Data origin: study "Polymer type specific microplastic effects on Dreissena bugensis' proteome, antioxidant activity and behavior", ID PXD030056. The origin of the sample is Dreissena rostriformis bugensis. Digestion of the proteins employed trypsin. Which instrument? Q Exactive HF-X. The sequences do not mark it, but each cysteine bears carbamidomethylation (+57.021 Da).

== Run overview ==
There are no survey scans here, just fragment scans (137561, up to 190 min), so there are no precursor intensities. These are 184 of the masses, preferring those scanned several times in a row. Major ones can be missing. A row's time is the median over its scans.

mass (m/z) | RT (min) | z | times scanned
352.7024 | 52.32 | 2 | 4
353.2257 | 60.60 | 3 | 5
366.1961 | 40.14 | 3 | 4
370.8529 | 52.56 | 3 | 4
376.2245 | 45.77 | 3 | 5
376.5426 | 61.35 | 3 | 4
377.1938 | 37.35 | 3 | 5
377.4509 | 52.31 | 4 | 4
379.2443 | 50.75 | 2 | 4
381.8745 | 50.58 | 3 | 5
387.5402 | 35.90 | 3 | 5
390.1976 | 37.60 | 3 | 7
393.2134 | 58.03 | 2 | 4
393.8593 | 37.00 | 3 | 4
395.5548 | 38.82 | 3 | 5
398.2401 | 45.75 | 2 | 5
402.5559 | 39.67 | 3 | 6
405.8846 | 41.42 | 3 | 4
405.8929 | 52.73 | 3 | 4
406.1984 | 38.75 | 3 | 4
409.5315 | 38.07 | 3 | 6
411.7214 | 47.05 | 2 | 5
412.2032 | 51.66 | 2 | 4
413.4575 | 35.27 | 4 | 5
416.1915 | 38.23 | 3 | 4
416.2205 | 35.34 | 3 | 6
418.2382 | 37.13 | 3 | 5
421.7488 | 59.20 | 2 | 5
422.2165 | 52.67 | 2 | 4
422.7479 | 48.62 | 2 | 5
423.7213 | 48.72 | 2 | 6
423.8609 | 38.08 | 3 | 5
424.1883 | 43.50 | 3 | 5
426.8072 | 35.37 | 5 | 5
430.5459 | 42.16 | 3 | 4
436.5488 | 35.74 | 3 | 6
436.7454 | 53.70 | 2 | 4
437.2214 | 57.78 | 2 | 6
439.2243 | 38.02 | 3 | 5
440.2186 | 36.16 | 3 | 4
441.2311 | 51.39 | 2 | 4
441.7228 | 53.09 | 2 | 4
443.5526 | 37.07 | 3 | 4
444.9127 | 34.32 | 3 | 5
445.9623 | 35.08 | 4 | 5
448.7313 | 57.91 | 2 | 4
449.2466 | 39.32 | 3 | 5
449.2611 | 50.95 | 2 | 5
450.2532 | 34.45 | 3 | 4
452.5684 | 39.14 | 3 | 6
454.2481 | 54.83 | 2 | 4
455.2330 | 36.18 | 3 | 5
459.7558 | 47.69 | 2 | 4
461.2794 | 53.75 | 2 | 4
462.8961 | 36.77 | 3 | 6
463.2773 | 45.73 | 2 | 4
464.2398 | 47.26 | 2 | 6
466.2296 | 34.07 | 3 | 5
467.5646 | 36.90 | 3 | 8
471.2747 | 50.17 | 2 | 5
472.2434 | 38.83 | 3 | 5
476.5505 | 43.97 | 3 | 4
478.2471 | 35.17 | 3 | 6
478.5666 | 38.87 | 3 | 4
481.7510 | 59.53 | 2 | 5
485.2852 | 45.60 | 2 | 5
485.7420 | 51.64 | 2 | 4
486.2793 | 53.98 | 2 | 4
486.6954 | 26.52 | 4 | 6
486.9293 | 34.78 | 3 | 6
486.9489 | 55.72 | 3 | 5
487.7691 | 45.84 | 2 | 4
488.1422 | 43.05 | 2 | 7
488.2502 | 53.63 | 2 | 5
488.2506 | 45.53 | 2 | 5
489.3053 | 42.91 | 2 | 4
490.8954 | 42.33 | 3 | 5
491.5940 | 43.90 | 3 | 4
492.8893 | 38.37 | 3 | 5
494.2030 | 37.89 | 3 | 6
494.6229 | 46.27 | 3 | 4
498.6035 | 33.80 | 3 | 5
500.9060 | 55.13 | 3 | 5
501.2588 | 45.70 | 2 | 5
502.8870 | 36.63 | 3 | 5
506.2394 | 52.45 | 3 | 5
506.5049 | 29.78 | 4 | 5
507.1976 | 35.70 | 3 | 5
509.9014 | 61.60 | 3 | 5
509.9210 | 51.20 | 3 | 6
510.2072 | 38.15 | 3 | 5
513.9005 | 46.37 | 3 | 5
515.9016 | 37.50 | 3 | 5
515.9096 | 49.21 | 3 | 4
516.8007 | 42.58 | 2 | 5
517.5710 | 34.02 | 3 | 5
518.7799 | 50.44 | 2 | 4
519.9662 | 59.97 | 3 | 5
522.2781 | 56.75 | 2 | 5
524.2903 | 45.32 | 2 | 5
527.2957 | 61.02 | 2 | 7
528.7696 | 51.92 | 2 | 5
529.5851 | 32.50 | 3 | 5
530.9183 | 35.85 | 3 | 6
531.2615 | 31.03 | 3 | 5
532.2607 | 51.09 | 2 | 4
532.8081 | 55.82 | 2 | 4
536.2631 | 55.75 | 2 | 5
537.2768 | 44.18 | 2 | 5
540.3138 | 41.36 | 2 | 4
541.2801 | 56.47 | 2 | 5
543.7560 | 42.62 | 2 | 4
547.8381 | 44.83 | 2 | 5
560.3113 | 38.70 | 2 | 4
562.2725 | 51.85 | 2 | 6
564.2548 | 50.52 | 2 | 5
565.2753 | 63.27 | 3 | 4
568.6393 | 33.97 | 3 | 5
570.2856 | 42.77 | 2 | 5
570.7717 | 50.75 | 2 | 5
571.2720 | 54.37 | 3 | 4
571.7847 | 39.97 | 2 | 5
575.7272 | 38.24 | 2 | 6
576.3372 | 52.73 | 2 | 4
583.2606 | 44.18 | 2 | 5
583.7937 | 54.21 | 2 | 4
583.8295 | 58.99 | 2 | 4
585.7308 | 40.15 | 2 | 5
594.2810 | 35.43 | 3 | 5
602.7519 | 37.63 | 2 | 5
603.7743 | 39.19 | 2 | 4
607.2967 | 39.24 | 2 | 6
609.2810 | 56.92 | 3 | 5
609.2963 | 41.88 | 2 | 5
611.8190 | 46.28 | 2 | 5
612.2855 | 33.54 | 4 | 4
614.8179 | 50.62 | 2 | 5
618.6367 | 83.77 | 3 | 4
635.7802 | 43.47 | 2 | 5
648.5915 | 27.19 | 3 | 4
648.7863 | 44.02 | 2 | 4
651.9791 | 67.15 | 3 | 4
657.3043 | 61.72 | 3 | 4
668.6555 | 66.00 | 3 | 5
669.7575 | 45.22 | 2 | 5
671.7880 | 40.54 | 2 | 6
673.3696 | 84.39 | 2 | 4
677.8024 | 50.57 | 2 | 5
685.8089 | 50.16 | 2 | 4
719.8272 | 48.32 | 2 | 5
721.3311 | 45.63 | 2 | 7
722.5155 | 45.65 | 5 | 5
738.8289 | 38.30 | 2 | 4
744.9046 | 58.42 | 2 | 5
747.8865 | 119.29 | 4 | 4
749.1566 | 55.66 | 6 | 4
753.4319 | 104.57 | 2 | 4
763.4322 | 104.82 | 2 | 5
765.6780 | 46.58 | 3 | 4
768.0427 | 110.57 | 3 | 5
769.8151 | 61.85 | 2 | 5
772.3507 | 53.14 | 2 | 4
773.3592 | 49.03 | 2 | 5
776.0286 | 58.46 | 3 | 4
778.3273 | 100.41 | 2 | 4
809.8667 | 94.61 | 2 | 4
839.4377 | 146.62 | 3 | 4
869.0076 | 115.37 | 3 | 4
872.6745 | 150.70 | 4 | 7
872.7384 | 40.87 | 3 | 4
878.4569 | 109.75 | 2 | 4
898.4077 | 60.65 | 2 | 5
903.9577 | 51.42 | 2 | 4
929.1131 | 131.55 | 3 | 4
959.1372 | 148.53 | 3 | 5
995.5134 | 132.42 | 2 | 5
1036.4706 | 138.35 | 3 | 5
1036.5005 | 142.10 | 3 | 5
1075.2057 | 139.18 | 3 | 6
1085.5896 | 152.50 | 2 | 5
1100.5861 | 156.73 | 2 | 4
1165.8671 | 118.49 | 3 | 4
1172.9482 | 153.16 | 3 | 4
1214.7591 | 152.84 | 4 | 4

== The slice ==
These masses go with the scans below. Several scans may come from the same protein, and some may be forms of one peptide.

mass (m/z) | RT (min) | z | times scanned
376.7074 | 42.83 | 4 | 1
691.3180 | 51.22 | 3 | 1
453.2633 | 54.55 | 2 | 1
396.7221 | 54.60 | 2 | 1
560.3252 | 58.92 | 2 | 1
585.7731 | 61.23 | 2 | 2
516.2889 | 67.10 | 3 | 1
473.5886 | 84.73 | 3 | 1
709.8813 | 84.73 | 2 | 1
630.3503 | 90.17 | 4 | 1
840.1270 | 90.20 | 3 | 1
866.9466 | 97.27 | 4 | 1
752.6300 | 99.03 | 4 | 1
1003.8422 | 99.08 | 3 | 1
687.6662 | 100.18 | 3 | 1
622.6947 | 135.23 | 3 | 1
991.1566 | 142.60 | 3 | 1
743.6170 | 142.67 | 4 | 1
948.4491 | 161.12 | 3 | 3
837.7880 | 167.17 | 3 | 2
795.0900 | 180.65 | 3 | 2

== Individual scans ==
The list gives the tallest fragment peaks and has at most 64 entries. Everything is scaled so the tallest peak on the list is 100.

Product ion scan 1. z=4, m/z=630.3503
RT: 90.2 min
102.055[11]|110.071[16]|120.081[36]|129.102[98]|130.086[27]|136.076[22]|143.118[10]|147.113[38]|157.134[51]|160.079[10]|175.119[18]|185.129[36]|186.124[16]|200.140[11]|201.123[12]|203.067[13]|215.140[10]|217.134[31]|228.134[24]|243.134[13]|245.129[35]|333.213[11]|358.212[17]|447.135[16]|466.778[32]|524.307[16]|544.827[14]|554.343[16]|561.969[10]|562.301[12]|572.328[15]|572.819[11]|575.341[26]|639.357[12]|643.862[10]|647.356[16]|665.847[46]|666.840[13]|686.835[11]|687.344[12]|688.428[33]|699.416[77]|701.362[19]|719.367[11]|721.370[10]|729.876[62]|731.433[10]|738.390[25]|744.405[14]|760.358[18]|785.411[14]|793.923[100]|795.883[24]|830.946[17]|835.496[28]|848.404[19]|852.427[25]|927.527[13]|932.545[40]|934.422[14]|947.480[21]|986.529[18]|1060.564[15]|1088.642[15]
First choice: RINLGVGAYRDDAGKPFILESVK (confidence 90%)
Source protein: Aspartate aminotransferase (DPMN_173417, A0A9D4E5F0, Dreissena polymorpha)
Ions assigned:
m/z 102.055: imm E
m/z 120.081: imm F
m/z 129.102: y1-H2O
m/z 130.086: y1-NH3
m/z 136.076: imm Y
m/z 147.113: y1
m/z 228.134: int(VGA)
m/z 333.213: y3
m/z 358.212: int(PFI)
m/z 466.778: y8++
m/z 554.343: b5
m/z 561.969: b16+++
m/z 562.301: b16+++ isotope
m/z 575.341: y5
m/z 665.847: b12++
m/z 688.428: y6
m/z 701.362: b13++
m/z 721.370: b14-NH3++
m/z 729.876: b14++
m/z 785.411: b15-NH3++
m/z 793.923: b15++
m/z 835.496: y7
m/z 932.545: y8

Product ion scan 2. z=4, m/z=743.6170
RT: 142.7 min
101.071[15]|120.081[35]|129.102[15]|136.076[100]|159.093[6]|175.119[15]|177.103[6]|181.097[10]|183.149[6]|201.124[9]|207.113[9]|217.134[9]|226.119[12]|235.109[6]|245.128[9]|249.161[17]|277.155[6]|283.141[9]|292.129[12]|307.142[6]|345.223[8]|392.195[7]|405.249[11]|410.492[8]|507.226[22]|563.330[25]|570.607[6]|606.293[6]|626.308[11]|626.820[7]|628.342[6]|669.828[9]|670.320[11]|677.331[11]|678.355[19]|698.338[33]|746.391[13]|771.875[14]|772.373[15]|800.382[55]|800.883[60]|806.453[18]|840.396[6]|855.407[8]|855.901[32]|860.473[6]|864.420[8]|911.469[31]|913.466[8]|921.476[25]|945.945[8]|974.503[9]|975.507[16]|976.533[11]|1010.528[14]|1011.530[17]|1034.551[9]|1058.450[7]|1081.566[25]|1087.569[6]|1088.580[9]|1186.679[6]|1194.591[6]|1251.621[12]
First choice: KLYPFFDVAYQGFGSGCIDKDAFGLR (confidence 99%)
Source protein: Aspartate aminotransferase (DPMN_173417, A0A9D4E5F0, Dreissena polymorpha)
Ions assigned:
m/z 101.071: imm Q
m/z 120.081: imm F
m/z 136.076: imm Y
m/z 175.119: y1
m/z 207.113: int(AY-CO)
m/z 217.134: int(PF-CO)
m/z 235.109: int(AY)
m/z 245.128: int(PF)
m/z 249.161: int(LY-CO)
m/z 277.155: int(LY)
m/z 292.129: int(YQ)
m/z 345.223: y3
m/z 392.195: int(PFF)
m/z 405.249: b3
m/z 507.226: int(PFFD)
m/z 563.330: y5
m/z 606.293: int(PFFDV)
m/z 626.308: y11++
m/z 669.828: y12++
m/z 677.331: int(PFFDVA)
m/z 678.355: y6
m/z 698.338: y13++
m/z 771.875: y14++
m/z 772.373: y14++ isotope
m/z 800.382: y15++
m/z 800.883: y15++ isotope
m/z 806.453: y7
m/z 855.407: y16-H2O++
m/z 855.901: y16-NH3++
m/z 864.420: y16++
m/z 911.469: b7
m/z 921.476: y8
m/z 945.945: y17++
m/z 1010.528: b8
m/z 1011.530: b8 isotope
m/z 1034.551: y9
m/z 1081.566: b9
m/z 1194.591: y10
m/z 1251.621: y11

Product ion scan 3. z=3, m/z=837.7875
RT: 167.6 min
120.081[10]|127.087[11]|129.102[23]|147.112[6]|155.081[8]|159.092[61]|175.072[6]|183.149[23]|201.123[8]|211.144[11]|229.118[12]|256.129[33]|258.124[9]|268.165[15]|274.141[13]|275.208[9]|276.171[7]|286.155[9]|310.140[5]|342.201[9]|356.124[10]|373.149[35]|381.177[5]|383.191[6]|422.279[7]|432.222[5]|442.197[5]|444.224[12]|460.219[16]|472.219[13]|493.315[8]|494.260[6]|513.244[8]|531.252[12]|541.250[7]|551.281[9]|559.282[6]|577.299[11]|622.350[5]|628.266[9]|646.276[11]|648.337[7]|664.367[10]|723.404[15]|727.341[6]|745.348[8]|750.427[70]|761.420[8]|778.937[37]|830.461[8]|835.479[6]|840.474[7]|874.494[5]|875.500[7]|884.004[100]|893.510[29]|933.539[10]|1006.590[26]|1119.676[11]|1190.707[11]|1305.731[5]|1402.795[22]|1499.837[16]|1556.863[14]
First choice: SSVWADVPLGPPDAILGITEAFKK (confidence 99%)
Source protein: Aspartate aminotransferase (DPMN_173417, A0A9D4E5F0, Dreissena polymorpha)
Ions assigned:
m/z 120.081: imm F
m/z 127.087: int(GP-CO)
m/z 129.102: y1-H2O
m/z 147.112: y1
m/z 155.081: int(GP)
m/z 159.092: imm W
m/z 175.072: b2
m/z 183.149: int(PL-CO)
m/z 211.144: int(PL)
m/z 256.129: b3-H2O
m/z 258.124: int(WA)
m/z 268.165: int(PLG)
m/z 274.141: b3
m/z 275.208: y2
m/z 276.171: int(FK)
m/z 286.155: int(VW)
m/z 310.140: int(PPD)
m/z 373.149: int(WAD)
m/z 381.177: int(PPDA)
m/z 383.191: int(ADVP)
m/z 422.279: y3
m/z 432.222: a4
m/z 444.224: int(SVWA)
m/z 460.219: b4
m/z 472.219: int(VWAD)
m/z 493.315: y4
m/z 494.260: int(PPDAI)
m/z 513.244: b5-H2O
m/z 531.252: b5
m/z 577.299: int(PLGPPD)
m/z 622.350: y5
m/z 628.266: b6-H2O
m/z 646.276: b6
m/z 723.404: y6
m/z 727.341: b7-H2O
m/z 745.348: b7
m/z 750.427: y14++
m/z 778.937: y15++
m/z 835.479: y16++
m/z 875.500: y8-H2O
m/z 884.004: y17++
m/z 893.510: y8
m/z 933.539: y18++
m/z 1006.590: y9
m/z 1119.676: y10
m/z 1190.707: y11
m/z 1305.731: y12
m/z 1402.795: y13
m/z 1499.837: y14
m/z 1556.863: y15

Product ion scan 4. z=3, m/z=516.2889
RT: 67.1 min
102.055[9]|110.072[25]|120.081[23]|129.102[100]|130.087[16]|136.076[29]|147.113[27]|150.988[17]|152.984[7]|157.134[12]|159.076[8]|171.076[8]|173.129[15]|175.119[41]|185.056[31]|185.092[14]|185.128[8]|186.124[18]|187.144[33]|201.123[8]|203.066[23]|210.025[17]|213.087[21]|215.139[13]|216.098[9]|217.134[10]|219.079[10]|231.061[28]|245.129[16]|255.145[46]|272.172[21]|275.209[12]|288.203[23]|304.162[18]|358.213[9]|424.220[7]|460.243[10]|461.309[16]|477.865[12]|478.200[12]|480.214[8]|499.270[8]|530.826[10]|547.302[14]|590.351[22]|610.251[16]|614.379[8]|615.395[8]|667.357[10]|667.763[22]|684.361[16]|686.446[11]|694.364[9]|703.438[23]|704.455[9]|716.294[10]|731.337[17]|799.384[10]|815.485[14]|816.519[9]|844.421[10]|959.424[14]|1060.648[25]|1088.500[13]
First choice: DDAGKPFILESVKK (confidence 99%)
Source protein: Aspartate aminotransferase (DPMN_173417, A0A9D4E5F0, Dreissena polymorpha)
Ions assigned:
m/z 102.055: imm E
m/z 120.081: imm F
m/z 129.102: y1-H2O
m/z 130.087: y1-NH3
m/z 147.113: y1
m/z 203.066: a2
m/z 231.061: b2
m/z 275.209: y2
m/z 358.213: int(PFI)
m/z 461.309: y4
m/z 530.826: y9++
m/z 590.351: y5
m/z 614.379: y11-H2O++
m/z 703.438: y6
m/z 731.337: b7
m/z 816.519: y7
m/z 844.421: b8
m/z 1060.648: y9

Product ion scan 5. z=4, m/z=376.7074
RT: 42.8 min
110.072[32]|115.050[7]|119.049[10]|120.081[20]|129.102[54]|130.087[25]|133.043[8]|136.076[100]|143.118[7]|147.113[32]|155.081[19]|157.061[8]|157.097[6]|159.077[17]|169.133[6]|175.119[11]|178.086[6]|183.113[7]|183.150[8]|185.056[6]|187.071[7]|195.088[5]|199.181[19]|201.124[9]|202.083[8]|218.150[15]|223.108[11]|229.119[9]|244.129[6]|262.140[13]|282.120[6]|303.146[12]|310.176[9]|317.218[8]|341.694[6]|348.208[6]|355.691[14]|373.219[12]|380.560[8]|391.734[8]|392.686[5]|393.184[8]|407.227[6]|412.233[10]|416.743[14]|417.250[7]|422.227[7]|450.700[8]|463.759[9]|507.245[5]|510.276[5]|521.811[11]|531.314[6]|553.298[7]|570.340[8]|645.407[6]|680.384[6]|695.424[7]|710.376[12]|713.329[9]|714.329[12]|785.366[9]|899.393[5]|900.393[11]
First choice: YSNPPIHGAHIVAK (confidence 99%)
Source protein: Aspartate aminotransferase (DPMN_173417, A0A9D4E5F0, Dreissena polymorpha)
Ions assigned:
m/z 110.072: imm H
m/z 129.102: y1-H2O
m/z 130.087: y1-NH3
m/z 136.076: imm Y
m/z 147.113: y1
m/z 201.124: y2-NH3
m/z 218.150: y2
m/z 223.108: a2
m/z 317.218: y3
m/z 380.560: y11+++
m/z 416.743: y8++
m/z 521.811: y10++
m/z 570.340: y11++
m/z 695.424: y7

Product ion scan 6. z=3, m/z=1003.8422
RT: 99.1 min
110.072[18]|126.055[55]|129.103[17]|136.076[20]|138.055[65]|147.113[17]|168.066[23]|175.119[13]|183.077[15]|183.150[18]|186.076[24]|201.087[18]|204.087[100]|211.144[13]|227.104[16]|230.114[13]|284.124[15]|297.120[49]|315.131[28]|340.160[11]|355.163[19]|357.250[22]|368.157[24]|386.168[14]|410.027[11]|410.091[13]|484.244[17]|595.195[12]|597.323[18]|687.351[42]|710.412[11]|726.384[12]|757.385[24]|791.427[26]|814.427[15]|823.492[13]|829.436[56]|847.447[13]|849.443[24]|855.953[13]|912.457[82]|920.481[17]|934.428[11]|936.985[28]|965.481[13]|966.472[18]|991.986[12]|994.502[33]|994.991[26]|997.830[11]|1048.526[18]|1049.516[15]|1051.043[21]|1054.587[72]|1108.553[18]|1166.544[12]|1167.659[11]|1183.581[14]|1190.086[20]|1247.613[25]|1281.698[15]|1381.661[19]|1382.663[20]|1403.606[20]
First choice: IPEGSIILLHACAHNPTGVDPQPEQWK via the M+2 peak (confidence 85%)
Source protein: Aspartate aminotransferase (DPMN_173417, A0A9D4E5F0, Dreissena polymorpha)
Ions assigned:
m/z 110.072: imm H
m/z 129.103: y1-H2O
m/z 147.113: y1
m/z 183.150: a2
m/z 211.144: b2
m/z 284.124: int(PEG)
m/z 355.163: int(QPE)
m/z 484.244: b5
m/z 597.323: b6
m/z 687.351: y5
m/z 710.412: b7
m/z 823.492: b8
m/z 912.457: y7
m/z 965.481: y26+++
m/z 1048.526: b20++
m/z 1108.553: y9-H2O
m/z 1166.544: y10-NH3
m/z 1183.581: y10
m/z 1381.661: y12
m/z 1382.663: y12 isotope

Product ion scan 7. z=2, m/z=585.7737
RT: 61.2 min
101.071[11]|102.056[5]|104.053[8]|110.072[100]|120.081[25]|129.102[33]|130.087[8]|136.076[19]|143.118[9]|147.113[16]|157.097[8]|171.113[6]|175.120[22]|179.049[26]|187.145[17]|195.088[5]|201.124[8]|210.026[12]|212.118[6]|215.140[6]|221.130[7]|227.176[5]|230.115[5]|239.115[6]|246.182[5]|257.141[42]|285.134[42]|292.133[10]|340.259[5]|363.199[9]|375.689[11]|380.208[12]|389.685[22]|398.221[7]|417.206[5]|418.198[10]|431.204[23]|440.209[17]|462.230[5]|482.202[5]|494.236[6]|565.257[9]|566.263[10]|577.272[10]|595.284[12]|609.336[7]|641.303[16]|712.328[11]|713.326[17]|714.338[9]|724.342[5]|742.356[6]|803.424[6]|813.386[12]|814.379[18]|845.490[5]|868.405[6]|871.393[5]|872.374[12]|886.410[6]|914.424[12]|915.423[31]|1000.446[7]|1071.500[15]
First choice: HFIADGHTLC (confidence 99%)
Source protein: Aspartate aminotransferase (DPMN_173417, A0A9D4E5F0, Dreissena polymorpha)
Ions assigned:
m/z 110.072: imm H
m/z 120.081: imm F
m/z 179.049: y1
m/z 187.145: int(TL-CO)
m/z 195.088: int(GH)
m/z 215.140: int(TL)
m/z 239.115: int(HT)
m/z 257.141: a2
m/z 285.134: b2
m/z 292.133: y2
m/z 380.208: b3-H2O
m/z 389.685: b7++
m/z 398.221: b3
m/z 431.204: b8-H2O++
m/z 440.209: b8++
m/z 641.303: b6
m/z 868.405: y8-H2O
m/z 886.410: y8

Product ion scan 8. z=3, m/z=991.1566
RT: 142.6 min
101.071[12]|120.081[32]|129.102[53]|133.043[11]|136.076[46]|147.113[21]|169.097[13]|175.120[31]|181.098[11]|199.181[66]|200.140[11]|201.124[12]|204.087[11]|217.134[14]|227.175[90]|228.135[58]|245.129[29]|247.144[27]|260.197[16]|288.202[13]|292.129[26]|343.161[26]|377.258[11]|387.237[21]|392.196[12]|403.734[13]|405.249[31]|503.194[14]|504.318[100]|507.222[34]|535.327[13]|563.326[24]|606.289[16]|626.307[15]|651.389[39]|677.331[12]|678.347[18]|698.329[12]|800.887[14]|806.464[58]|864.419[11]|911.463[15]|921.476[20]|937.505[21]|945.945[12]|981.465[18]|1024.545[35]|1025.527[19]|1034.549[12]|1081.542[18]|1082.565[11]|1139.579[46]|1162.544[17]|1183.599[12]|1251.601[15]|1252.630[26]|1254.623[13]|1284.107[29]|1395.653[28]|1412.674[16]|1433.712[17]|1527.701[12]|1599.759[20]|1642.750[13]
The same neutral mass as scan 2, in a different charge state and at about the same time. Recurring here: that scan's y7, y8, y9, y11, y11++, y13++, y16++ and y17++.
First choice: KLYPFFDVAYQGFGSGCIDKDAFGLR (confidence 99%)
Source protein: Aspartate aminotransferase (DPMN_173417, A0A9D4E5F0, Dreissena polymorpha)
Ions assigned:
m/z 101.071: imm Q
m/z 120.081: imm F
m/z 133.043: imm C(cam)
m/z 136.076: imm Y
m/z 175.120: y1
m/z 288.202: y2
m/z 292.129: int(FGS)
m/z 377.258: a3
m/z 387.237: b3-H2O
m/z 392.196: int(PFF)
m/z 403.734: y7++
m/z 405.249: b3
m/z 507.222: int(PFFD)
m/z 563.326: y5
m/z 606.289: int(PFFDV)
m/z 626.307: y11++
m/z 677.331: int(PFFDVA)
m/z 678.347: y6
m/z 698.329: y13++
m/z 806.464: y7
m/z 864.419: y16++
m/z 911.463: b7
m/z 921.476: y8
m/z 945.945: y17++
m/z 981.465: y18++
m/z 1034.549: y9
m/z 1251.601: y11
m/z 1284.107: y23++
m/z 1395.653: y13
m/z 1412.674: b12-NH3
m/z 1599.759: y15

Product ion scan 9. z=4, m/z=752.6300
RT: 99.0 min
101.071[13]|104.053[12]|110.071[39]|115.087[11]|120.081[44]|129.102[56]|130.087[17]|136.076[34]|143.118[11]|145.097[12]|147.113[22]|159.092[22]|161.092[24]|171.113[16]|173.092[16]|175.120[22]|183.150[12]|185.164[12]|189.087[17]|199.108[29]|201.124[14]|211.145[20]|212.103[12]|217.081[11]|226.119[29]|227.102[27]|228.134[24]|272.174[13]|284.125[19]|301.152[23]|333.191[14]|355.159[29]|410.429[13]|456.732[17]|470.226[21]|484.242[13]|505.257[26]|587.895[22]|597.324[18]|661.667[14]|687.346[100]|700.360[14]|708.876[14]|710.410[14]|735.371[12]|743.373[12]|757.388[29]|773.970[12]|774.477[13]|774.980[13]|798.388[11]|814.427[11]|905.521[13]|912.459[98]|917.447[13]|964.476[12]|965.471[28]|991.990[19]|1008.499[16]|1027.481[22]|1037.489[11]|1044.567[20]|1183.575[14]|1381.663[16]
First choice: IPEGSIILLHACAHNPTGVDPQPEQWK (confidence 90%)
Source protein: Aspartate aminotransferase (DPMN_173417, A0A9D4E5F0, Dreissena polymorpha)
Ions assigned:
m/z 101.071: imm Q
m/z 110.071: imm H
m/z 129.102: y1-H2O
m/z 130.087: y1-NH3
m/z 147.113: y1
m/z 159.092: imm W
m/z 183.150: a2
m/z 211.145: b2
m/z 284.125: int(PEG)
m/z 333.191: y2
m/z 355.159: int(QPE)
m/z 456.732: y7++
m/z 470.226: int(PTGVD)
m/z 484.242: b5
m/z 597.324: b6
m/z 687.346: y5
m/z 710.410: b7
m/z 798.388: y6-NH3
m/z 912.459: y7
m/z 965.471: y26+++
m/z 1027.481: y8
m/z 1183.575: y10
m/z 1381.663: y12

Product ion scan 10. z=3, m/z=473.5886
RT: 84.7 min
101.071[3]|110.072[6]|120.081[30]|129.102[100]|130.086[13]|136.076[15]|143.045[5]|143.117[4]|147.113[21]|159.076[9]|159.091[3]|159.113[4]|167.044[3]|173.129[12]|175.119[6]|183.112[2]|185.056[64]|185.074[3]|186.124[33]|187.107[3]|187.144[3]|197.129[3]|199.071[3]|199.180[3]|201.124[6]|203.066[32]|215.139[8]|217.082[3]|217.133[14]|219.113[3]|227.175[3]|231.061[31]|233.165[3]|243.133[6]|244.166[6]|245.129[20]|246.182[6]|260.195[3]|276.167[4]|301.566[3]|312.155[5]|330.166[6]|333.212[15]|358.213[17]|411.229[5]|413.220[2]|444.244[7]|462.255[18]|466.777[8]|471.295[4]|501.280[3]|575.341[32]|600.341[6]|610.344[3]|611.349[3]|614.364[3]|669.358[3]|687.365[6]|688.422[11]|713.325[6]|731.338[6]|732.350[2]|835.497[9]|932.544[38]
Compared with scan 4, this peptide measures about 128.10 Da lighter. The peaks in common include that scan's b2, b7 and y1. Moved by the same mass: scan 4's y4 to 333.212 (y3 here), y5 to 462.255 (y4 here), y6 to 575.341 (y5 here), y7 to 688.422 (y6 here), y9 to 932.544 (y8 here).
First choice: DDAGKPFILESVK (confidence 99%)
Source protein: Aspartate aminotransferase (DPMN_173417, A0A9D4E5F0, Dreissena polymorpha)
Ions assigned:
m/z 120.081: imm F
m/z 129.102: y1-H2O
m/z 130.086: y1-NH3
m/z 147.113: y1
m/z 203.066: a2
m/z 231.061: b2
m/z 246.182: y2
m/z 312.155: int(LES-H2O)
m/z 330.166: int(LES)
m/z 333.212: y3
m/z 358.213: int(PFI)
m/z 444.244: y4-H2O
m/z 462.255: y4
m/z 466.777: y8++
m/z 471.295: int(PFIL)
m/z 575.341: y5
m/z 600.341: int(PFILE)
m/z 688.422: y6
m/z 713.325: b7-H2O
m/z 731.338: b7
m/z 835.497: y7
m/z 932.544: y8

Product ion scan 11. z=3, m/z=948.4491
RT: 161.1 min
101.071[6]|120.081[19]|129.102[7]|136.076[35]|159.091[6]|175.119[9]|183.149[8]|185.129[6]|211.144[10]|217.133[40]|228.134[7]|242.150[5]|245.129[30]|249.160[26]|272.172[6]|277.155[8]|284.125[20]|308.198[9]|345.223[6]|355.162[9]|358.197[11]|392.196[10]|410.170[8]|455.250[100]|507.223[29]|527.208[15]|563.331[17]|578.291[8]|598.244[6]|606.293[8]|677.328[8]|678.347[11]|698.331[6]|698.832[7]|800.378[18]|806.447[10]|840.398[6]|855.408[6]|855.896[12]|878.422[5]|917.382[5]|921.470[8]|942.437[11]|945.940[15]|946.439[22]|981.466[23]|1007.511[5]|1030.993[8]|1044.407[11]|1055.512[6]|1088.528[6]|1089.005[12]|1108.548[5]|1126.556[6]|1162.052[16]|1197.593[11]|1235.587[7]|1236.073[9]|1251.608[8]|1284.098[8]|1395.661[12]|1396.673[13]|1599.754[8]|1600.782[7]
Relative to scan 2, the neutral mass is about 128.11 Da lighter. Shared peaks include scan 2's y5, y6, y7, y8, y11, y13++, y15++ and y17++.
First choice: LYPFFDVAYQGFGSGCIDKDAFGLR (confidence 99%)
Source protein: Aspartate aminotransferase (DPMN_173417, A0A9D4E5F0, Dreissena polymorpha)
Ions assigned:
m/z 101.071: imm Q
m/z 120.081: imm F
m/z 136.076: imm Y
m/z 175.119: y1
m/z 249.160: a2
m/z 277.155: b2
m/z 345.223: y3
m/z 392.196: int(PFF)
m/z 410.170: int(FFD)
m/z 507.223: int(PFFD)
m/z 563.331: y5
m/z 606.293: int(PFFDV)
m/z 677.328: int(PFFDVA)
m/z 678.347: y6
m/z 698.331: y13++
m/z 698.832: y13++ isotope
m/z 800.378: y15++
m/z 806.447: y7
m/z 855.408: y16-H2O++
m/z 855.896: y16-NH3++
m/z 921.470: y8
m/z 942.437: precursor-H2O+++
m/z 945.940: y17++
m/z 946.439: y17++ isotope
m/z 981.466: y18++
m/z 1030.993: y19++
m/z 1088.528: y20++
m/z 1162.052: y21++
m/z 1235.587: y22++
m/z 1251.608: y11
m/z 1284.098: y23++
m/z 1395.661: y13
m/z 1396.673: y13 isotope
m/z 1599.754: y15

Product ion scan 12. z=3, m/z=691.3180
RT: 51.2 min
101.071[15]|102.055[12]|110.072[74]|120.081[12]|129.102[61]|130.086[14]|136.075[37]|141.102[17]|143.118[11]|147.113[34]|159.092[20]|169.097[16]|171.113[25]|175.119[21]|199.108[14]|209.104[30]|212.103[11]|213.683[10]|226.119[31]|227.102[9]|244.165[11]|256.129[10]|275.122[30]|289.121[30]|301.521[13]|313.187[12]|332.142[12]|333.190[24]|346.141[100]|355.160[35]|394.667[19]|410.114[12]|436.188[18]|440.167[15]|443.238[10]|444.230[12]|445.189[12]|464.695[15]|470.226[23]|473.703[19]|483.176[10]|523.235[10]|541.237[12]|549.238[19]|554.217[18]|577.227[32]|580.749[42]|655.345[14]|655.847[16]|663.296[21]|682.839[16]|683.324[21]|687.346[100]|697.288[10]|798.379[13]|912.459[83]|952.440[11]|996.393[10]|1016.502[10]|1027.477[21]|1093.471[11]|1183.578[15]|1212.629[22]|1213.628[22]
Compared with scan 9, the neutral mass is about 935.56 Da lighter. Recurring here: that scan's y1, y2, y5, y7, y8 and y10.
First choice: HACAHNPTGVDPQPEQWK (confidence 99%)
Source protein: Aspartate aminotransferase (DPMN_173417, A0A9D4E5F0, Dreissena polymorpha)
Ions assigned:
m/z 101.071: imm Q
m/z 102.055: imm E
m/z 110.072: imm H
m/z 129.102: y1-H2O
m/z 130.086: y1-NH3
m/z 147.113: y1
m/z 159.092: imm W
m/z 171.113: int(PT-CO)
m/z 199.108: int(PT)
m/z 209.104: b2
m/z 212.103: int(NP)
m/z 226.119: int(PQ)
m/z 227.102: int(PE)
m/z 256.129: int(PTG)
m/z 289.121: b5++
m/z 333.190: y2
m/z 346.141: b6++
m/z 355.160: int(QPE)
m/z 394.667: b7++
m/z 436.188: b8-H2O++
m/z 440.167: b4
m/z 443.238: y3-H2O
m/z 444.230: y3-NH3
m/z 445.189: b8++
m/z 464.695: b9-H2O++
m/z 470.226: int(PTGVD)
m/z 473.703: b9++
m/z 483.176: int(CAHN)
m/z 523.235: b10++
m/z 541.237: int(PEQW)
m/z 549.238: a5
m/z 577.227: b5
m/z 580.749: b11++
m/z 687.346: y5
m/z 798.379: y6-NH3
m/z 912.459: y7
m/z 1027.477: y8
m/z 1183.578: y10

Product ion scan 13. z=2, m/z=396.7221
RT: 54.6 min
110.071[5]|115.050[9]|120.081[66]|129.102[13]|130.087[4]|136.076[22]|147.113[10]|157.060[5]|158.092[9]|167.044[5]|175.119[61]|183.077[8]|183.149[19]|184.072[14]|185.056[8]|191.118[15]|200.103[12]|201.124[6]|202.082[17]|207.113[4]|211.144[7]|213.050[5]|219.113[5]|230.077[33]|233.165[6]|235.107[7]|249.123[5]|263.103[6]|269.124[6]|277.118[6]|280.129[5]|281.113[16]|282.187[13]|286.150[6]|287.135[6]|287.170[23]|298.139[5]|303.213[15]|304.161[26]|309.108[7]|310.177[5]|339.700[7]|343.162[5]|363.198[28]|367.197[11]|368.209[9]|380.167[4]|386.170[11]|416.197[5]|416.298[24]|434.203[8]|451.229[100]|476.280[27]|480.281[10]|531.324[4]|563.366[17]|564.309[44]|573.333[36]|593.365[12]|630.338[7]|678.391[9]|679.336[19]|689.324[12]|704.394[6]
First choice: GGDFLKR (confidence 99%)
Source protein: Aspartate aminotransferase (DPMN_173417, A0A9D4E5F0, Dreissena polymorpha)
Ions assigned:
m/z 115.050: b2
m/z 120.081: imm F
m/z 158.092: y1-NH3
m/z 175.119: y1
m/z 202.082: a3
m/z 230.077: b3
m/z 282.187: y4++
m/z 303.213: y2
m/z 339.700: y5++
m/z 368.209: y6++
m/z 416.298: y3
m/z 563.366: y4
m/z 678.391: y5

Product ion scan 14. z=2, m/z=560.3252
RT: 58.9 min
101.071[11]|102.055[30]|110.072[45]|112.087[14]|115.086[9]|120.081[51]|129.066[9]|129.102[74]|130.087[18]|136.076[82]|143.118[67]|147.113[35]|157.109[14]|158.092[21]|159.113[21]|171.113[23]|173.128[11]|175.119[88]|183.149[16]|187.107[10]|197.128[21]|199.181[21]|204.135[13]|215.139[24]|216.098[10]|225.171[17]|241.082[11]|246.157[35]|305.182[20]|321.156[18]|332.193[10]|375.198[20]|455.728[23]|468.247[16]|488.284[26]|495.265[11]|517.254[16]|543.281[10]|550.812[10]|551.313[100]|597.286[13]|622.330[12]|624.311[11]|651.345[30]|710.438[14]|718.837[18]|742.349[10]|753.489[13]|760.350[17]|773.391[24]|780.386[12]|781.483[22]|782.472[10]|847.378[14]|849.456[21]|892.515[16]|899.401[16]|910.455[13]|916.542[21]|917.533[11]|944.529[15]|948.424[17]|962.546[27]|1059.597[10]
First choice: RINLGVGAYR via the M+1 peak (confidence 99%)
Source protein: Aspartate aminotransferase (DPMN_173417, A0A9D4E5F0, Dreissena polymorpha)
Ions assigned:
m/z 112.087: imm R-NH3
m/z 136.076: imm Y
m/z 157.109: y1-H2O
m/z 158.092: y1-NH3
m/z 175.119: y1
m/z 321.156: y2-NH3
m/z 550.812: precursor-H2O++
m/z 551.313: precursor-NH3++
m/z 622.330: y6
m/z 710.438: b7
m/z 781.483: b8
m/z 849.456: y8
m/z 916.542: a9
m/z 944.529: b9
m/z 962.546: y9

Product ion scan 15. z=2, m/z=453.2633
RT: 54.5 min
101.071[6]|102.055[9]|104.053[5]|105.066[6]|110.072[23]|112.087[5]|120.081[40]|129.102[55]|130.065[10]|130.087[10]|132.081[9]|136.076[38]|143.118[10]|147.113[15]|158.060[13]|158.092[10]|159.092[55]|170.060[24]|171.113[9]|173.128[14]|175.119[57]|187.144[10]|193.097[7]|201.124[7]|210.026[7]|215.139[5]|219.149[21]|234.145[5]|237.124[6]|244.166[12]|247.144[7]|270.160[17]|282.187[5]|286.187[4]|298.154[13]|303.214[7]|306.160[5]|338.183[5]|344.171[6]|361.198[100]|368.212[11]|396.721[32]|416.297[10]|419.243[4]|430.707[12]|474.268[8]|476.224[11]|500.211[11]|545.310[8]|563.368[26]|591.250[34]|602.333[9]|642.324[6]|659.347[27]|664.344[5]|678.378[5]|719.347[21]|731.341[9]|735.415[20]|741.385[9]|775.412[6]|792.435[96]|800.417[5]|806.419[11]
Compared with scan 13, this peptide measures about 113.08 Da heavier. Shared peaks include that scan's y1, y2, y3, y4, y4++ and y6++.
First choice: IGGDFLKR (confidence 99%)
Source protein: Aspartate aminotransferase (DPMN_173417, A0A9D4E5F0, Dreissena polymorpha)
Ions assigned:
m/z 112.087: imm R-NH3
m/z 120.081: imm F
m/z 143.118: a2
m/z 158.092: y1-NH3
m/z 171.113: b2
m/z 175.119: y1
m/z 282.187: y4++
m/z 286.187: y2-NH3
m/z 303.214: y2
m/z 368.212: y6++
m/z 396.721: y7++
m/z 416.297: y3
m/z 563.368: y4
m/z 735.415: y6
m/z 775.412: y7-NH3
m/z 792.435: y7

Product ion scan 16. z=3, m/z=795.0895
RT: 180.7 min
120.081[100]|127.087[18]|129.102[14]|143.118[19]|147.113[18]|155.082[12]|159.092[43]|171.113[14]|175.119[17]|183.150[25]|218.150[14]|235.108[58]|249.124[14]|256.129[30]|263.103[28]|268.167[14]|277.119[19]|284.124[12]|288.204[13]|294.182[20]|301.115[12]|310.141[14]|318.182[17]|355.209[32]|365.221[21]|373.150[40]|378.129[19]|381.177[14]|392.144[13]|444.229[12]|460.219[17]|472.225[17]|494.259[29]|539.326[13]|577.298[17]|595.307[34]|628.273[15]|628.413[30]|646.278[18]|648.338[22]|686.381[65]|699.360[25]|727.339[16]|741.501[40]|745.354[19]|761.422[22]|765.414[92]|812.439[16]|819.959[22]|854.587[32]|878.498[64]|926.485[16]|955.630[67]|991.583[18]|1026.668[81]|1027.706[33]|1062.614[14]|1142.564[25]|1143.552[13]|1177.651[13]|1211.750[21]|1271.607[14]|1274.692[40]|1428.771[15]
Against scan 3, this peptide measures about 128.09 Da lighter. The peaks in common include that scan's b4, b6, b7 and y1. Moved by the same mass: scan 3's y3 to 294.182 (y2 here), y4 to 365.221 (y3 here), y5 to 494.259 (y4 here), y6 to 595.307 (y5 here), y8 to 765.414 (y7 here).
First choice: SSVWADVPLGPPDAILGITEAFK (confidence 99%)
Source protein: Aspartate aminotransferase (DPMN_173417, A0A9D4E5F0, Dreissena polymorpha)
Ions assigned:
m/z 120.081: imm F
m/z 127.087: int(GP-CO)
m/z 129.102: y1-H2O
m/z 143.118: int(LG-CO)
m/z 147.113: y1
m/z 155.082: int(GP)
m/z 159.092: imm W
m/z 171.113: int(LG)
m/z 256.129: b3-H2O
m/z 268.167: int(PLG)
m/z 284.124: int(PDA)
m/z 294.182: y2
m/z 310.141: int(PPD)
m/z 365.221: y3
m/z 373.150: int(WAD)
m/z 381.177: int(PPDA)
m/z 460.219: b4
m/z 494.259: y4
m/z 577.298: y5-H2O
m/z 595.307: y5
m/z 628.273: b6-H2O
m/z 646.278: b6
m/z 686.381: y13++
m/z 727.339: b7-H2O
m/z 745.354: b7
m/z 765.414: y7
m/z 819.959: y16++
m/z 878.498: y8
m/z 991.583: y9
m/z 1062.614: y10
m/z 1177.651: y11
m/z 1274.692: y12
m/z 1428.771: y14

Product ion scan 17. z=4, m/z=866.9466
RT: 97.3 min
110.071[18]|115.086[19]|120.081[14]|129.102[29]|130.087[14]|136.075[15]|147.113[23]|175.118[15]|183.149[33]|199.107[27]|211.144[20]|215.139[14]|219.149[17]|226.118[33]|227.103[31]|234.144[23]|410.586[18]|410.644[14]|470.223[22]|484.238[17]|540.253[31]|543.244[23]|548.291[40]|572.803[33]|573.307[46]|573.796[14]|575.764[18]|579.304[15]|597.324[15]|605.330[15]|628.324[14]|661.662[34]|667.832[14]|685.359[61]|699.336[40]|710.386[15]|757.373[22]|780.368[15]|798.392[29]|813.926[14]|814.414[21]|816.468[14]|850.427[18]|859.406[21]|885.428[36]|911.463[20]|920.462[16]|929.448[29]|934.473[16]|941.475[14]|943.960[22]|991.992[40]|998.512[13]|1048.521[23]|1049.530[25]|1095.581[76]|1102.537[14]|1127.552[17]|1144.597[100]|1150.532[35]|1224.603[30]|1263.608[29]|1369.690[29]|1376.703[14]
Relative to scan 9, the neutral mass is about 457.27 Da heavier. Recurring here: scan 9's b2, b5, b6 and y1. Shifted by that mass, divided by the ion's charge: that scan's y5 to 1144.597 (y9 here), y7++ to 685.359 (y11++ here).
First choice: IPEGSIILLHACAHNPTGVDPQPEQWKEISK (confidence 90%)
Source protein: Aspartate aminotransferase (DPMN_173417, A0A9D4E5F0, Dreissena polymorpha)
Ions assigned:
m/z 110.071: imm H
m/z 129.102: y1-H2O
m/z 130.087: y1-NH3
m/z 147.113: y1
m/z 183.149: a2
m/z 211.144: b2
m/z 234.144: y2
m/z 470.223: int(PTGVD)
m/z 484.238: b5
m/z 572.803: y9++
m/z 573.307: y9++ isotope
m/z 579.304: b6-H2O
m/z 597.324: b6
m/z 628.324: y10-NH3++
m/z 685.359: y11++
m/z 813.926: b15++
m/z 814.414: y29++++
m/z 911.463: y16-NH3++
m/z 941.475: b18++
m/z 1048.521: b20++
m/z 1144.597: y9
m/z 1369.690: y11

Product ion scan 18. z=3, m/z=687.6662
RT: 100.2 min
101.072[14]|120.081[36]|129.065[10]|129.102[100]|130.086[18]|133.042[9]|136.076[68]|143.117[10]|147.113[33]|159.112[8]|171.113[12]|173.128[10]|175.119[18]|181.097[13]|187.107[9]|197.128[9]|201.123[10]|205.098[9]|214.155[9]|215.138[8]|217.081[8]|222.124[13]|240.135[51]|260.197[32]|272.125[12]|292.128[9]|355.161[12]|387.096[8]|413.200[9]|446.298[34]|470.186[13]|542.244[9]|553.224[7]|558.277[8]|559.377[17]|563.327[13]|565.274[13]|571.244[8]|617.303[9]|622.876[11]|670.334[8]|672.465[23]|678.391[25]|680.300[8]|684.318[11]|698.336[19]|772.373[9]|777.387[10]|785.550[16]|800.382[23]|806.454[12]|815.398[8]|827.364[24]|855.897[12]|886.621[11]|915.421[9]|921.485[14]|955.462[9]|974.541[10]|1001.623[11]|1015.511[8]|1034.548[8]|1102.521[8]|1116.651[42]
Against scan 11, this peptide measures about 782.35 Da lighter. Recurring here: that scan's y1, y5, y7, y8, y13++ and y15++.
First choice: VAYQGFGSGCIDKDAFGLR (confidence 90%)
Source protein: Aspartate aminotransferase (DPMN_173417, A0A9D4E5F0, Dreissena polymorpha)
Ions assigned:
m/z 101.072: imm Q
m/z 120.081: imm F
m/z 133.042: imm C(cam)
m/z 136.076: imm Y
m/z 143.117: a2
m/z 171.113: b2
m/z 175.119: y1
m/z 292.128: int(FGS)
m/z 563.327: y5
m/z 617.303: y11-H2O++
m/z 698.336: y13++
m/z 800.382: y15++
m/z 806.454: y7
m/z 855.897: y16-NH3++
m/z 921.485: y8
m/z 1034.548: y9

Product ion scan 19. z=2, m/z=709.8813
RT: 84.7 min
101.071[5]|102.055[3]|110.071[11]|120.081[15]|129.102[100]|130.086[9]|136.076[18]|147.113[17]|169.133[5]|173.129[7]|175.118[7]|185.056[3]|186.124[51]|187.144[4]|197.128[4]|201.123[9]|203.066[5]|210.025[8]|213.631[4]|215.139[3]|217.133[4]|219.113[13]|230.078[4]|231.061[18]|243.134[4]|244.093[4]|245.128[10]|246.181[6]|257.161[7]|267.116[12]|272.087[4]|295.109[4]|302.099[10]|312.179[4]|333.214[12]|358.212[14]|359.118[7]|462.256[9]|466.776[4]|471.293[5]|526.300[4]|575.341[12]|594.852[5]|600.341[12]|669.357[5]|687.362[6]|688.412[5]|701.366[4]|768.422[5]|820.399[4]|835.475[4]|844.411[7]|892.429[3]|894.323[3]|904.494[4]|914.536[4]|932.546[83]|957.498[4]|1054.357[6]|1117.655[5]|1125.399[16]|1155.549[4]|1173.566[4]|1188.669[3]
The same neutral mass as scan 10, in a different charge state and at about the same time. Recurring here: scan 10's y1, y2, y3, y4, y5, y6, y8 and y8++.
First choice: DDAGKPFILESVK (confidence 99%)
Source protein: Aspartate aminotransferase (DPMN_173417, A0A9D4E5F0, Dreissena polymorpha)
Ions assigned:
m/z 102.055: imm E
m/z 120.081: imm F
m/z 129.102: y1-H2O
m/z 130.086: y1-NH3
m/z 147.113: y1
m/z 203.066: a2
m/z 231.061: b2
m/z 244.093: int(DAG)
m/z 246.181: y2
m/z 257.161: int(AGK)
m/z 302.099: b3
m/z 333.214: y3
m/z 358.212: int(PFI)
m/z 359.118: b4
m/z 462.256: y4
m/z 466.776: y8++
m/z 471.293: int(PFIL)
m/z 575.341: y5
m/z 594.852: y11++
m/z 600.341: int(PFILE)
m/z 688.412: y6
m/z 701.366: precursor-NH3++
m/z 844.411: b8
m/z 914.536: y8-H2O
m/z 932.546: y8
m/z 957.498: b9
m/z 1117.655: y10
m/z 1155.549: b11-H2O
m/z 1173.566: b11

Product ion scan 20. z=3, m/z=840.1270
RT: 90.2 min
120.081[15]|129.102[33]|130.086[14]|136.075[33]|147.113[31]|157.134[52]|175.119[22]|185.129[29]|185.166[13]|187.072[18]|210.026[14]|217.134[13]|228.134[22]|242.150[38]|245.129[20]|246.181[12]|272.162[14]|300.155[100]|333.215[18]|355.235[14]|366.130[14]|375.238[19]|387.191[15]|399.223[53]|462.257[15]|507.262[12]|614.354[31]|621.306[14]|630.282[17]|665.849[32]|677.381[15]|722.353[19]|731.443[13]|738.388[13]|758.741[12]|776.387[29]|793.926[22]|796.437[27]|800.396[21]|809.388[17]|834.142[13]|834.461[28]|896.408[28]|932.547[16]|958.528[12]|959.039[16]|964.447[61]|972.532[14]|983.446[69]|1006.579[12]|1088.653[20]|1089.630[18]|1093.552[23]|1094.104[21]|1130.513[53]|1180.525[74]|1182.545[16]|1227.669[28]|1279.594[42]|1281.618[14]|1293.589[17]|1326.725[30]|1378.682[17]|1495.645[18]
Same neutral mass as scan 1, in a different charge state and at about the same time. Shared peaks include scan 1's b12++, b15++, y1, y3 and y8.
First choice: RINLGVGAYRDDAGKPFILESVK (confidence 90%)
Source protein: Aspartate aminotransferase (DPMN_173417, A0A9D4E5F0, Dreissena polymorpha)
Ions assigned:
m/z 120.081: imm F
m/z 129.102: y1-H2O
m/z 130.086: y1-NH3
m/z 136.075: imm Y
m/z 147.113: y1
m/z 246.181: y2
m/z 333.215: y3
m/z 462.257: y4
m/z 665.849: b12++
m/z 793.926: b15++
m/z 834.461: precursor-NH3+++
m/z 932.547: y8
m/z 972.532: b18++
Probable second peptide in the scan: DAIVVSEGANTMDISR/2 at m/z 839.41, with y1 175.119, b2 187.072, b3 300.155, y3 375.238, b4 399.223, y5 621.306, y6 722.353, y11 1180.525, y12 1279.594

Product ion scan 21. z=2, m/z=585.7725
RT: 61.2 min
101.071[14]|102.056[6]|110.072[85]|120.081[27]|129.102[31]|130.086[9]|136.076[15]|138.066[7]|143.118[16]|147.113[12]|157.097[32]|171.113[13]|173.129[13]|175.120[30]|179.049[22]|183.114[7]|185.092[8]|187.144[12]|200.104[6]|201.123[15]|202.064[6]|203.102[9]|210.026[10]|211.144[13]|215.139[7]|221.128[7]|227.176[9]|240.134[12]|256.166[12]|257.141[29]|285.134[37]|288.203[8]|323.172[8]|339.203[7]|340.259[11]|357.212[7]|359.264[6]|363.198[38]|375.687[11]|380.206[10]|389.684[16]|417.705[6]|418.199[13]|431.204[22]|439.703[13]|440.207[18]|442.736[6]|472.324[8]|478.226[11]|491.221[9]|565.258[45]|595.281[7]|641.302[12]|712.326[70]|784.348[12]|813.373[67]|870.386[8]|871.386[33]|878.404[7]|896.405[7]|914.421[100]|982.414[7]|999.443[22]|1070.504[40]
The same precursor as scan 7 and at about the same time. The peaks in common include that scan's b2, b6, b7++, b8++ and y1.
First choice: HFIADGHTLC (confidence 70%)
Source protein: Aspartate aminotransferase (DPMN_173417, A0A9D4E5F0, Dreissena polymorpha), if the peptide is right
Ions assigned:
m/z 110.072: imm H
m/z 120.081: imm F
m/z 179.049: y1
m/z 257.141: a2
m/z 285.134: b2
m/z 380.206: b3-H2O
m/z 389.684: b7++
m/z 431.204: b8-H2O++
m/z 440.207: b8++
m/z 641.302: b6

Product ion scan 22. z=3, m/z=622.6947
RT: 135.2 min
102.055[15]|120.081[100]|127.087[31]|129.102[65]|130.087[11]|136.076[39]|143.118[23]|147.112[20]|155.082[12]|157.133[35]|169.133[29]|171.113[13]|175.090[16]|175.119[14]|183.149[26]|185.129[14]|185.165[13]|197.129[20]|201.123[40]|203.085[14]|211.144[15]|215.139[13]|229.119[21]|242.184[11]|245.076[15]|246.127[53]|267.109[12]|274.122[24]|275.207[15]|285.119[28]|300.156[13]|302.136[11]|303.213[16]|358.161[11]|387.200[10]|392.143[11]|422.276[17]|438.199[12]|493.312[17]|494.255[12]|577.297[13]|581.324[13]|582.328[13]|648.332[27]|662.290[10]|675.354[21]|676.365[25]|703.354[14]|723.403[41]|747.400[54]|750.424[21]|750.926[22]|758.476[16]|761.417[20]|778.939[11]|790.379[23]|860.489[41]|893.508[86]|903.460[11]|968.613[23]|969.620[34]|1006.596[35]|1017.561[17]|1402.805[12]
Relative to scan 3, this peptide measures about 645.28 Da lighter. Recurring here: scan 3's y3, y4, y6, y8, y9, y13, y14++ and y15++.
First choice: VPLGPPDAILGITEAFKK (confidence 99%)
Source protein: Aspartate aminotransferase (DPMN_173417, A0A9D4E5F0, Dreissena polymorpha)
Ions assigned:
m/z 102.055: imm E
m/z 120.081: imm F
m/z 129.102: y1-H2O
m/z 130.087: y1-NH3
m/z 147.112: y1
m/z 169.133: a2
m/z 197.129: b2
m/z 275.207: y2
m/z 300.156: int(DAI)
m/z 302.136: int(TEA)
m/z 422.276: y3
m/z 493.312: y4
m/z 577.297: int(PLGPPD)
m/z 676.365: b7
m/z 723.403: y6
m/z 747.400: b8
m/z 750.424: y14++
m/z 750.926: y14++ isotope
m/z 778.939: y15++
m/z 860.489: b9
m/z 893.508: y8
m/z 1006.596: y9
m/z 1402.805: y13

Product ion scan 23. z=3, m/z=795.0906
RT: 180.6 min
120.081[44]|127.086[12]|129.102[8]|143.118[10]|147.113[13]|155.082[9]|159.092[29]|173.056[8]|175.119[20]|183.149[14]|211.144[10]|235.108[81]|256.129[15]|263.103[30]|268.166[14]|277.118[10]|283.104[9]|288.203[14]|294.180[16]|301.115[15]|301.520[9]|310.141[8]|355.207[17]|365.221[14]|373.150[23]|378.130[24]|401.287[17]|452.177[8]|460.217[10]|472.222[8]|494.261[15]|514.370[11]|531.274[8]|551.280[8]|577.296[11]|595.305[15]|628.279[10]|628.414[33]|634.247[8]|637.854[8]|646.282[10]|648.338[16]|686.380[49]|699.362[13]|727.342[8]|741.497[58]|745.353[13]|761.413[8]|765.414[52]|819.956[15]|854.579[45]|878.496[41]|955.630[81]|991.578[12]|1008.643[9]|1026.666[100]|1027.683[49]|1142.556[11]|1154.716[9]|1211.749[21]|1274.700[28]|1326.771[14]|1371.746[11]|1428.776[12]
Same precursor as scan 16 and at about the same time. Recurring here: scan 16's y5, y7, y8, y9, y12, y13++, y14 and y16++.
First choice: SSVWADVPLGPPDAILGITEAFK (confidence 99%)
Source protein: Aspartate aminotransferase (DPMN_173417, A0A9D4E5F0, Dreissena polymorpha)
Ions assigned:
m/z 120.081: imm F
m/z 129.102: y1-H2O
m/z 147.113: y1
m/z 159.092: imm W
m/z 256.129: b3-H2O
m/z 268.166: int(PLG)
m/z 294.180: y2
m/z 310.141: int(PPD)
m/z 365.221: y3
m/z 373.150: int(WAD)
m/z 460.217: b4
m/z 472.222: int(VWAD)
m/z 494.261: y4
m/z 577.296: y5-H2O
m/z 595.305: y5
m/z 628.279: b6-H2O
m/z 637.854: y12++
m/z 646.282: b6
m/z 686.380: y13++
m/z 727.342: b7-H2O
m/z 745.353: b7
m/z 765.414: y7
m/z 819.956: y16++
m/z 878.496: y8
m/z 991.578: y9
m/z 1274.700: y12
m/z 1371.746: y13
m/z 1428.776: y14

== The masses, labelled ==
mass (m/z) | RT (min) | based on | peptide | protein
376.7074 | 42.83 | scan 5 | YSNPPIHGAHIVAK | Aspartate aminotransferase (A0A9D4E5F0)
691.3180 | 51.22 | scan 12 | HACAHNPTGVDPQPEQWK | Aspartate aminotransferase (A0A9D4E5F0)
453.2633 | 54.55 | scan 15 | IGGDFLKR | Aspartate aminotransferase (A0A9D4E5F0)
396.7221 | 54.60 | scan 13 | GGDFLKR | Aspartate aminotransferase (A0A9D4E5F0)
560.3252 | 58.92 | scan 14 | RINLGVGAYR via the M+1 peak | Aspartate aminotransferase (A0A9D4E5F0)
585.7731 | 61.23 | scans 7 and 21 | HFIADGHTLC | Aspartate aminotransferase (A0A9D4E5F0)
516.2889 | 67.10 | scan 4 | DDAGKPFILESVKK | Aspartate aminotransferase (A0A9D4E5F0)
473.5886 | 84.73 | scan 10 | DDAGKPFILESVK | Aspartate aminotransferase (A0A9D4E5F0)
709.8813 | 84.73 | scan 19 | DDAGKPFILESVK | Aspartate aminotransferase (A0A9D4E5F0)
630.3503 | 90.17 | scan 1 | RINLGVGAYRDDAGKPFILESVK | Aspartate aminotransferase (A0A9D4E5F0)
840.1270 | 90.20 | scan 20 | RINLGVGAYRDDAGKPFILESVK | Aspartate aminotransferase (A0A9D4E5F0)
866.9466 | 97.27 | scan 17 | IPEGSIILLHACAHNPTGVDPQPEQWKEISK | Aspartate aminotransferase (A0A9D4E5F0)
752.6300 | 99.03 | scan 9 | IPEGSIILLHACAHNPTGVDPQPEQWK | Aspartate aminotransferase (A0A9D4E5F0)
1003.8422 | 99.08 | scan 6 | IPEGSIILLHACAHNPTGVDPQPEQWK via the M+2 peak | Aspartate aminotransferase (A0A9D4E5F0)
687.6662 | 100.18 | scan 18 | VAYQGFGSGCIDKDAFGLR | Aspartate aminotransferase (A0A9D4E5F0)
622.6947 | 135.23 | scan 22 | VPLGPPDAILGITEAFKK | Aspartate aminotransferase (A0A9D4E5F0)
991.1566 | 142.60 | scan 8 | KLYPFFDVAYQGFGSGCIDKDAFGLR | Aspartate aminotransferase (A0A9D4E5F0)
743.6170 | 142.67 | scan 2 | KLYPFFDVAYQGFGSGCIDKDAFGLR | Aspartate aminotransferase (A0A9D4E5F0)
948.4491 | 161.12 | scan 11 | LYPFFDVAYQGFGSGCIDKDAFGLR | Aspartate aminotransferase (A0A9D4E5F0)
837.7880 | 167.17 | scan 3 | SSVWADVPLGPPDAILGITEAFKK | Aspartate aminotransferase (A0A9D4E5F0)
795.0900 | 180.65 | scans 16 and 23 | SSVWADVPLGPPDAILGITEAFK | Aspartate aminotransferase (A0A9D4E5F0)

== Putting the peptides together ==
- Scans 1, 2, 3, 4, 5, 6, 7, 8, 9, 10, 11, 12, 13, 14, 15, 16, 17, 18, 19, 20, 22 and 23: 17 peptides of Aspartate aminotransferase (DPMN_173417, A0A9D4E5F0, Dreissena polymorpha). These scans cover residues 30-53, 59-82, 140-147, 201-231, 237-272 and 316-329 of its 437 residues. Scan 21 may belong here too.